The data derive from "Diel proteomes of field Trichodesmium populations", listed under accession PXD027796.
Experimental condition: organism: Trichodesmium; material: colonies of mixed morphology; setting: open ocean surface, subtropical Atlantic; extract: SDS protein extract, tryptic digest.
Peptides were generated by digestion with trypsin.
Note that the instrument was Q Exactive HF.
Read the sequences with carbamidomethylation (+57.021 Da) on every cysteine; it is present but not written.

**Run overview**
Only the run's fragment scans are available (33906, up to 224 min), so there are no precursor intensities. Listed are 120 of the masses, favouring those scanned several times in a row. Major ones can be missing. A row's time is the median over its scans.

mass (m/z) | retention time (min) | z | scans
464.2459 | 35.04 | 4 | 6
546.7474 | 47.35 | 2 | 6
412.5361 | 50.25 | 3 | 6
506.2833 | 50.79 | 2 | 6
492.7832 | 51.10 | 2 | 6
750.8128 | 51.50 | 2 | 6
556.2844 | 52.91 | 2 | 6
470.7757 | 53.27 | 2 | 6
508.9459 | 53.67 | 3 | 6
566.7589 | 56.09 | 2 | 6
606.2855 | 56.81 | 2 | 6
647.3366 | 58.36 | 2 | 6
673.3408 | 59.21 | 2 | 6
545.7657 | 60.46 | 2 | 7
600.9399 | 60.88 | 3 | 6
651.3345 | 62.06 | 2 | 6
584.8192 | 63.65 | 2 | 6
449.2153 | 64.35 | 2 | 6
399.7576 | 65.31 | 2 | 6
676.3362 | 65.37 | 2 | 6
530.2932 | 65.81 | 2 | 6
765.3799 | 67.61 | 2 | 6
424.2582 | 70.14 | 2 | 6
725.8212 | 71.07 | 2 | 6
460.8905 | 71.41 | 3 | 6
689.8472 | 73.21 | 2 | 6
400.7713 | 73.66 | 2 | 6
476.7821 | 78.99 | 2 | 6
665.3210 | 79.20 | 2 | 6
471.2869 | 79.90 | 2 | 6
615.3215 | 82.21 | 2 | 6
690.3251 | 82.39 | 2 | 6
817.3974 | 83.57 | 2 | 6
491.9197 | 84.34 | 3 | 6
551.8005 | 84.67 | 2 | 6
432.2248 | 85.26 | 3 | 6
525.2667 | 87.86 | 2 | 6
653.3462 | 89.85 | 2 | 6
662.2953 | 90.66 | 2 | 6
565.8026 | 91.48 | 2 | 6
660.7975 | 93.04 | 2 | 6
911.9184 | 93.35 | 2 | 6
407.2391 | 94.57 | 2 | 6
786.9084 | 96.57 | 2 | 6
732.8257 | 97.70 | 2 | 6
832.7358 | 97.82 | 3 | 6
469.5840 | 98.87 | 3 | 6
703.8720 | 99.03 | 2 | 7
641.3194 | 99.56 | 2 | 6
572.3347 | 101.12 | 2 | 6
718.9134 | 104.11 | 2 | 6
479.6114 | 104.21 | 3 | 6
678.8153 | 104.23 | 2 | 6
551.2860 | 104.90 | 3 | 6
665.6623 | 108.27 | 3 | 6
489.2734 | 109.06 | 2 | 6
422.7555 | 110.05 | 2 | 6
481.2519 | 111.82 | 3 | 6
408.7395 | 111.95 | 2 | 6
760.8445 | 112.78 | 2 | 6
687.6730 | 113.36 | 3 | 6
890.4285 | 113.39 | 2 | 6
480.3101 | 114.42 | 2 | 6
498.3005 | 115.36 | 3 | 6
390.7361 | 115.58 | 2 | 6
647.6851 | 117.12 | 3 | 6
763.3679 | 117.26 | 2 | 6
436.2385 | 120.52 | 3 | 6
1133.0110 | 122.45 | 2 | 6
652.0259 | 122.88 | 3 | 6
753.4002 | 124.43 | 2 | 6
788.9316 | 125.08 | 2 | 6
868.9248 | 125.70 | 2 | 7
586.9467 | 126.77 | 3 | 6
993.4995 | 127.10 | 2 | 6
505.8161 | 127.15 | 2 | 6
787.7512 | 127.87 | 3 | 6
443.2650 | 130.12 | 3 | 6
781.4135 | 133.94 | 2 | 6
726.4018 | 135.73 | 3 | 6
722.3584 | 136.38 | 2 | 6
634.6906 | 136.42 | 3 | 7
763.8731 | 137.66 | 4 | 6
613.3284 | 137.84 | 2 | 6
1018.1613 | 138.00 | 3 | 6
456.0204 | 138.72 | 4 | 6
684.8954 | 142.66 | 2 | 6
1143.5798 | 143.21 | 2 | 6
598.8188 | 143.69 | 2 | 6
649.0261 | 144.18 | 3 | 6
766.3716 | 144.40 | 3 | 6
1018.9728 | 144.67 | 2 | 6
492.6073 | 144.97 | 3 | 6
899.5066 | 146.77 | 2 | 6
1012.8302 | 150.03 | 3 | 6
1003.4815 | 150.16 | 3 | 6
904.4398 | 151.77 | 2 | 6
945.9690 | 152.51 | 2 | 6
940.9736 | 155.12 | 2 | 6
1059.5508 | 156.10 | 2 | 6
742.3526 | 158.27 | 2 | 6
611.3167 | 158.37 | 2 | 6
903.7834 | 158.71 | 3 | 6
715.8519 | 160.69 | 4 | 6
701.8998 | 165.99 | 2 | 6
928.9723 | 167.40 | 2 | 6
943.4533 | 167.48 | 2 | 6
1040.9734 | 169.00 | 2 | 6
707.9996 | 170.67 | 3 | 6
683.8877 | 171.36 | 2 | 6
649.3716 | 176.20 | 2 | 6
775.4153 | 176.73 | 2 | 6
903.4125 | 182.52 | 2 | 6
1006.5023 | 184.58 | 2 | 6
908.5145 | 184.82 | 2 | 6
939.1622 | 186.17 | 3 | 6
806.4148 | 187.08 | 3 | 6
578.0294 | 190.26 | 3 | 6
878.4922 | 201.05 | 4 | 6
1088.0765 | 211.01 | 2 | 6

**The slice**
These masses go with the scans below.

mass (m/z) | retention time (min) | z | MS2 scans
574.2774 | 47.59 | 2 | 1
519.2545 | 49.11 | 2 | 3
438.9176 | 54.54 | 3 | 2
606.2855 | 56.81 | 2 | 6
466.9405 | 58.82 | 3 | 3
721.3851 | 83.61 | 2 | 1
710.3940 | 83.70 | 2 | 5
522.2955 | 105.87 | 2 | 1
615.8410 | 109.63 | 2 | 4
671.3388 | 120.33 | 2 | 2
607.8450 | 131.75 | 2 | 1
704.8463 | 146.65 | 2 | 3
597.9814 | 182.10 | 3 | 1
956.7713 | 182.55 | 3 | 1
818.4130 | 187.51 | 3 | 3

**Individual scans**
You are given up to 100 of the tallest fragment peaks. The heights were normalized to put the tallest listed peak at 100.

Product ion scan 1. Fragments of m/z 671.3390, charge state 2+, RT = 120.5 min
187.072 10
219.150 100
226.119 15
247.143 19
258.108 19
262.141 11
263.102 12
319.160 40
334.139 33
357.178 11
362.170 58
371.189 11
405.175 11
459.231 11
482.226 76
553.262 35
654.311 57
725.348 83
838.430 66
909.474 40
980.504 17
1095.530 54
Peak assignments:
262.141 → y2 +DK
319.160 → y3 +G
482.226 → y4 +Y
553.262 → y5 +A
654.311 → y6 +T
725.348 → y7 +A
838.430 → y8 +I
909.474 → y9 +A
980.504 → y10 +A
1095.530 → y11 +D
247.143 → b2 +VF
362.170 → b3 +D
219.150 → a2
187.072 → int(DA)
258.108 → int(DAA)
263.102 → int(FD)
334.139 → int(FDA)
405.175 → int(FDAA)
Candidate sequences:
#1 VFDAAIATAYGDK [very strong]

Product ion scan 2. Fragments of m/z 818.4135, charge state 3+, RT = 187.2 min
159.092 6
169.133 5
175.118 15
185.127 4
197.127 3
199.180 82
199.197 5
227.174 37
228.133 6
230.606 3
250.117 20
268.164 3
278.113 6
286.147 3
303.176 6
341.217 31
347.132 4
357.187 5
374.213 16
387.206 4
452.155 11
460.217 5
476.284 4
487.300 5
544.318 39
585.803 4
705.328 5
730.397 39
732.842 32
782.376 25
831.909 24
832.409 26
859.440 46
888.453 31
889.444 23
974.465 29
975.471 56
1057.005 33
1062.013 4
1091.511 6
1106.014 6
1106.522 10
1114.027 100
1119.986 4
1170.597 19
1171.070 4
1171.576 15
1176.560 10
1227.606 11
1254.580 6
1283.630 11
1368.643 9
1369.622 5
Peak assignments:
175.118 → y1 +R
303.176 → y3 +GA
374.213 → y4 +A
487.300 → y5 +I
544.318 → y6 +G
730.397 → y7 +W
859.440 → y8 +E
975.471 → y19(2+)
1057.005 → y20(2+) +Y
1114.027 → y21(2+) +N
227.174 → b2 +LI
341.217 → b3 +N
286.147 → y3-NH3
357.187 → y4-NH3
1091.511 → y10-H2O
199.180 → a2
185.127 → int(IA)
228.133 → int(IN)
250.117 → int(NY-CO)
268.164 → int(GPL)
278.113 → int(NY)
159.092 → W immonium
Candidate sequences:
#1 LINYCLVVGGTGPLDEWGIAGAR + a sodium ion in place of a proton (+21.982 Da) (site open) [strong]

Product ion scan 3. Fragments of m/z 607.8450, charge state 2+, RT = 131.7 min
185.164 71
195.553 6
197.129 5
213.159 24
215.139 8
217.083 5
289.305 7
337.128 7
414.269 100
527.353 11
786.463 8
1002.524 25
Peak assignments:
414.269 → y4
527.353 → y5 +I
1002.524 → y10
213.159 → b2 +VI
185.164 → a2
197.129 → int(IT-H2O)
215.139 → int(IT)
217.083 → int(TD)
Candidate sequences:
#1 VITDAGMIPGIK [strong]

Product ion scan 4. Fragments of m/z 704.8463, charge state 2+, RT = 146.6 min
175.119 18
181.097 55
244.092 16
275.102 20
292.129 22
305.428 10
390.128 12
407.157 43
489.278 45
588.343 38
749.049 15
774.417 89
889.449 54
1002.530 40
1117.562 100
Peak assignments:
175.119 → y1 +R
489.278 → y4 +TNV
588.343 → y5 +V
774.417 → y6 +W
889.449 → y7 +N[+0.9840]
1002.530 → y8 +L
1117.562 → y9 +D
292.129 → b2 +YQ
407.157 → b3 +D
275.102 → b2-NH3
390.128 → b3-NH3
244.092 → int(QD)
Candidate sequences:
#1 YQDLN[+0.9840]WVTNVR [very strong]

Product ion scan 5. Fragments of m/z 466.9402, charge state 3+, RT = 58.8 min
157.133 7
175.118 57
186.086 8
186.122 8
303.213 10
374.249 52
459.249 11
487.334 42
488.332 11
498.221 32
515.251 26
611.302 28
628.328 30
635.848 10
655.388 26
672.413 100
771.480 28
Peak assignments:
175.118 → y1 +R
303.213 → y2 +K
374.249 → y3 +A
487.334 → y4 +I
672.413 → y6 +GQ
771.480 → y7 +V
628.328 → b5
655.388 → y6-NH3
498.221 → b4-NH3
611.302 → b5-NH3
186.086 → int(GQ)
Candidate sequences:
#1 KEEQLVGQIAKR [very strong]

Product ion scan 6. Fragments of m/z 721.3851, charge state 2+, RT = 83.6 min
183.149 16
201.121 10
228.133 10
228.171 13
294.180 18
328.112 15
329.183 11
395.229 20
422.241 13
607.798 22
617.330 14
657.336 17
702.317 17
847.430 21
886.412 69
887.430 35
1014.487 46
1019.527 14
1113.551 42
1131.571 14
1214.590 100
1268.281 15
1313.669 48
Peak assignments:
294.180 → y2 +FK
395.229 → y3 +T
886.412 → y8
1014.487 → y9 +Q
1113.551 → y10 +V
1214.590 → y11 +T
607.798 → y11(2+)
1313.669 → y12 +V
657.336 → y12(2+)
228.171 → b2 +KV
847.430 → b8
1131.571 → b11-NH3
201.121 → int(VT)
228.133 → int(VQ)
329.183 → int(TVQ)
Candidate sequences:
#1 KVTVQPGDTVTFK + a sodium ion in place of a proton (+21.982 Da) (site open) [strong]

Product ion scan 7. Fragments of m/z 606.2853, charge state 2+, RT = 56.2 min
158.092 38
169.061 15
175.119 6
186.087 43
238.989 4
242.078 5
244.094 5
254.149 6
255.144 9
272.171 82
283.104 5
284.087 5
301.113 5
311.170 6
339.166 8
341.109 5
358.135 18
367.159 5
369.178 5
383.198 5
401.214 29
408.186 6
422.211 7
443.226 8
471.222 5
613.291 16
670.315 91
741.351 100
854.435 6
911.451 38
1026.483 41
Peak assignments:
175.119 → y1 +R
272.171 → y2 +P
401.214 → y3 +E
613.291 → y5 +PD
670.315 → y6 +G
741.351 → y7 +A
854.435 → y8 +L
911.451 → y9 +G
1026.483 → y10 +D
186.087 → b2 +NA
301.113 → b3 +D
358.135 → b4 +G
471.222 → b5 +L
255.144 → y2-NH3
169.061 → b2-NH3
283.104 → b3-H2O
284.087 → b3-NH3
341.109 → b4-NH3
158.092 → a2
443.226 → a5
244.094 → int(ADG)
Candidate sequences:
#1 NADGLAGPDEPR [very strong]

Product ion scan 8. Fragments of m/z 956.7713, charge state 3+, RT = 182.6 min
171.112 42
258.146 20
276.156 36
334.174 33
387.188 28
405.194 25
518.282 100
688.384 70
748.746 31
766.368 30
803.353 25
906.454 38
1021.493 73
Peak assignments:
276.156 → y2 +EK
405.194 → y3 +E
518.282 → y4 +L
688.384 → y6 +GI
906.454 → y8 +AM[+15.9949]
1021.493 → y9 +D
171.112 → b2 +VA
334.174 → b3 +Y
258.146 → y2-H2O
387.188 → y3-H2O
Candidate sequences:
#1 VAYFGTGDQIGYADNFQDAM[+15.9949]GILEEK [strong]

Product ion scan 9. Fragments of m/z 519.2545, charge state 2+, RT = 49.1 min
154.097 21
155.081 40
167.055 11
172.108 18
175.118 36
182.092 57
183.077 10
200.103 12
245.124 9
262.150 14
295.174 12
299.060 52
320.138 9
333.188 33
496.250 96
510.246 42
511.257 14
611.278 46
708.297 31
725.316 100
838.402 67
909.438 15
Peak assignments:
175.118 → y1 +R
262.150 → y2 +S
333.188 → y3 +A
496.250 → y4 +Y
611.278 → y5 +D
725.316 → y6 +N
838.402 → y7 +I
909.438 → y8 +A
200.103 → b2 +QA
245.124 → y2-NH3
708.297 → y6-NH3
182.092 → b2-H2O
183.077 → b2-NH3
295.174 → b3-H2O
172.108 → a2
510.246 → parent-H2O(2+)
Candidate sequences:
#1 QAINDYASR [very strong]

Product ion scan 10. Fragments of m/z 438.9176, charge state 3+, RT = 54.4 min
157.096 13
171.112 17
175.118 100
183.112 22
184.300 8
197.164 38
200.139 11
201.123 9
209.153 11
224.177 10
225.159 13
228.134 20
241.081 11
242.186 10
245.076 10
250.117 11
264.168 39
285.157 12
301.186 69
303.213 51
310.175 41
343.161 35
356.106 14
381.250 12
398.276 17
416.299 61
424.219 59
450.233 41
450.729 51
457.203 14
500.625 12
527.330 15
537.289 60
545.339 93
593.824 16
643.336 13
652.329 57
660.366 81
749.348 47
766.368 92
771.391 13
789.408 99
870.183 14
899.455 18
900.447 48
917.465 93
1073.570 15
Peak assignments:
175.118 → y1 +R
303.213 → y2 +K
416.299 → y3 +L
545.339 → y4 +E
660.366 → y5 +D
789.408 → y6 +E
917.465 → y7 +Q
537.289 → y9(2+) +GV
593.824 → y10(2+) +L
242.186 → b2 +KL
398.276 → b4 +GV
899.455 → b8
200.139 → y3-NH3(2+)
527.330 → y4-H2O
264.168 → y4-H2O(2+)
643.336 → y5-NH3
771.391 → y6-H2O
900.447 → y7-NH3
450.729 → y7-NH3(2+)
224.177 → b2-H2O
225.159 → b2-NH3
381.250 → b4-NH3
157.096 → int(GV)
171.112 → int(LG)
228.134 → int(VQ)
245.076 → int(ED)
285.157 → int(GVQ)
Candidate sequences:
#1 KLGVQEDELKR [very strong]

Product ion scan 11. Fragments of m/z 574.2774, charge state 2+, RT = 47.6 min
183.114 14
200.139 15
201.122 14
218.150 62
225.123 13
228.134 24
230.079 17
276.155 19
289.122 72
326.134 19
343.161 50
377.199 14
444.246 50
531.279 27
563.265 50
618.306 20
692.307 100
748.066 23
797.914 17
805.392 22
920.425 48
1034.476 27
Peak assignments:
276.155 → y2 +EK
377.199 → y3 +T
563.265 → y5 +GE
692.307 → y6 +E
805.392 → y7 +I
920.425 → y8 +D
1034.476 → y9 +N
228.134 → b2 +IN
343.161 → b3 +D
326.134 → b3-NH3
200.139 → a2
Candidate sequences:
#1 INDIEGETEK [very strong]

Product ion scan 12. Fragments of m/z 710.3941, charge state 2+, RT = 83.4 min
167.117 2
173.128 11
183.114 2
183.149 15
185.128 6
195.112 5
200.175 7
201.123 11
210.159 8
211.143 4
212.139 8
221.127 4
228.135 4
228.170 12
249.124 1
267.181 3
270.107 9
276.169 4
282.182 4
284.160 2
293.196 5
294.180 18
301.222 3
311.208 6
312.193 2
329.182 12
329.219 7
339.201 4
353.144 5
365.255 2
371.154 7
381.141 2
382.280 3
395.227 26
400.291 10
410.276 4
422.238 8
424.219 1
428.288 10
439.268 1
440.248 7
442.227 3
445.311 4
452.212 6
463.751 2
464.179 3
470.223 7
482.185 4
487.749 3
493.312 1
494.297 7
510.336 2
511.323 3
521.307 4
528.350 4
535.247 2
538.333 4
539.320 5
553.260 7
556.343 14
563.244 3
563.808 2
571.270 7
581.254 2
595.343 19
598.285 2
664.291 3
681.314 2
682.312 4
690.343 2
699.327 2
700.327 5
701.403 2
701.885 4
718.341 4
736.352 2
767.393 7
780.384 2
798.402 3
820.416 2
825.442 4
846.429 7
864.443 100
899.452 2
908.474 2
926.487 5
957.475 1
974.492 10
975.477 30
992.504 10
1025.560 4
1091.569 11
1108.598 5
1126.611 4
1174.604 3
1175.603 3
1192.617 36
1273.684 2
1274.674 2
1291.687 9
Relative to scan 6, the neutral mass is about 21.98 Da lighter. The peaks in common include that scan's b2, y2 and y3. Shifted by that mass: that scan's b8 to 825.442, y8 to 864.443, y9 to 992.504, y10 to 1091.569, y11 to 1192.617.
Peak assignments:
294.180 → y2 +FK
395.227 → y3 +T
494.297 → y4 +V
595.343 → y5 +T
767.393 → y7 +GD
864.443 → y8 +P
992.504 → y9 +Q
1091.569 → y10 +V
1192.617 → y11 +T
1291.687 → y12 +V
228.170 → b2 +KV
329.219 → b3 +T
428.288 → b4 +V
556.343 → b5 +Q
825.442 → b8 +PGD
926.487 → b9 +T
463.751 → b9(2+)
1025.560 → b10 +V
1126.611 → b11 +T
563.808 → b11(2+)
1273.684 → b12 +F
276.169 → y2-H2O
846.429 → y8-H2O
974.492 → y9-H2O
975.477 → y9-NH3
487.749 → y9-H2O(2+)
1174.604 → y11-H2O
1175.603 → y11-NH3
1274.674 → y12-NH3
210.159 → b2-H2O
211.143 → b2-NH3
311.208 → b3-H2O
312.193 → b3-NH3
410.276 → b4-H2O
538.333 → b5-H2O
539.320 → b5-NH3
908.474 → b9-H2O
1108.598 → b11-H2O
200.175 → a2
301.222 → a3
400.291 → a4
528.350 → a5
701.885 → parent-NH3(2+)
173.128 → int(VT-CO)
183.114 → int(VT-H2O)
201.123 → int(VT)
221.127 → int(TF-CO)
228.135 → int(VQ)
249.124 → int(TF)
270.107 → int(PGD)
329.182 → int(TVQ)
371.154 → int(PGDT)
470.223 → int(PGDTV)
571.270 → int(PGDTVT)
Candidate sequences:
#1 KVTVQPGDTVTFK [very strong]

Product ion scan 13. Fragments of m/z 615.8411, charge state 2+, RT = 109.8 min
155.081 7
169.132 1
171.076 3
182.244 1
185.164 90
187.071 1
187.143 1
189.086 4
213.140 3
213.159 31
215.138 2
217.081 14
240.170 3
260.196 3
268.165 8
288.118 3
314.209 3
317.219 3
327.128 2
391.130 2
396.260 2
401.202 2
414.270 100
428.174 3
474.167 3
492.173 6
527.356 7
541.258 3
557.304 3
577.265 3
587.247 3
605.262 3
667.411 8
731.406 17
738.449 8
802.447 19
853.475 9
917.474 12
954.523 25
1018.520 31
Compared with scan 3, this peptide measures about 15.99 Da heavier. Shared peaks include that scan's b2, y4 and y5. Moved by the same mass: scan 3's y10 to 1018.520.
Peak assignments:
260.196 → y2 +IK
317.219 → y3 +G
414.270 → y4 +P
527.356 → y5 +I
731.406 → y7 +GM[+15.9949]
802.447 → y8 +A
917.474 → y9 +D
1018.520 → y10 +T
213.159 → b2 +VI
314.209 → b3 +T
396.260 → y4-H2O
667.411 → y7-CH4SO
738.449 → y8-CH4SO
853.475 → y9-CH4SO
954.523 → y10-CH4SO
185.164 → a2
155.081 → int(PG)
187.071 → int(DA)
187.143 → int(IT-CO)
189.086 → int(TD-CO)
215.138 → int(IT)
217.081 → int(TD)
268.165 → int(IPG)
288.118 → int(TDA)
391.130 → int(DAGM[+15.9949])
401.202 → int(ITDA)
Candidate sequences:
#1 VITDAGM[+15.9949]IPGIK [very strong]

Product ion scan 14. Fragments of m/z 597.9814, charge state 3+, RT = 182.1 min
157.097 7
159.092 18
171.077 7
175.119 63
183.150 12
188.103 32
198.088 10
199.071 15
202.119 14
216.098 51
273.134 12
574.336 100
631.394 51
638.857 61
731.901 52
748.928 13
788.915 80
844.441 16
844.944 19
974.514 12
Peak assignments:
175.119 → y1 +R
631.394 → y5
574.336 → y10(2+)
638.857 → y11(2+) +E
731.901 → y12(2+) +W
788.915 → y13(2+) +N
216.098 → b2 +NT
198.088 → b2-H2O
199.071 → b2-NH3
188.103 → a2
159.092 → W immonium
Candidate sequences:
#1 NTNWEGGFRVPFLVR [strong]

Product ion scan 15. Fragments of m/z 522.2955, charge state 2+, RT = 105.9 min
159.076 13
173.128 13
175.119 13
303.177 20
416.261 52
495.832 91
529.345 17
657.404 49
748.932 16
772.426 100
Peak assignments:
175.119 → y1 +R
303.177 → y2 +Q
416.261 → y3 +I
529.345 → y4 +I
657.404 → y5 +Q
772.426 → y6 +D
159.076 → b2 +AS
Candidate sequences:
#1 ASIDQIIQR [very strong]

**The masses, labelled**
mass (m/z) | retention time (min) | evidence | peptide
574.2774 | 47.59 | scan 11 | INDIEGETEK
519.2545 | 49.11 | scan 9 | QAINDYASR
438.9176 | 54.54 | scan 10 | KLGVQEDELKR
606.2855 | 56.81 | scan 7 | NADGLAGPDEPR
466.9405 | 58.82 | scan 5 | KEEQLVGQIAKR
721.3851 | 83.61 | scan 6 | KVTVQPGDTVTFK with a sodium ion in place of a proton (+21.982 Da); the site is not settled
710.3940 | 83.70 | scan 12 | KVTVQPGDTVTFK
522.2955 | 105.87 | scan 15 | ASIDQIIQR
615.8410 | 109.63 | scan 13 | VITDAGM[+15.9949]IPGIK
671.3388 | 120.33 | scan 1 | VFDAAIATAYGDK
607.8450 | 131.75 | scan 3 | VITDAGMIPGIK
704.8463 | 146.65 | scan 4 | YQDLN[+0.9840]WVTNVR
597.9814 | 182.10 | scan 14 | NTNWEGGFRVPFLVR
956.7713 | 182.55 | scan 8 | VAYFGTGDQIGYADNFQDAM[+15.9949]GILEEK
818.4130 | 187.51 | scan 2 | LINYCLVVGGTGPLDEWGIAGAR with a sodium ion in place of a proton (+21.982 Da); the site is not settled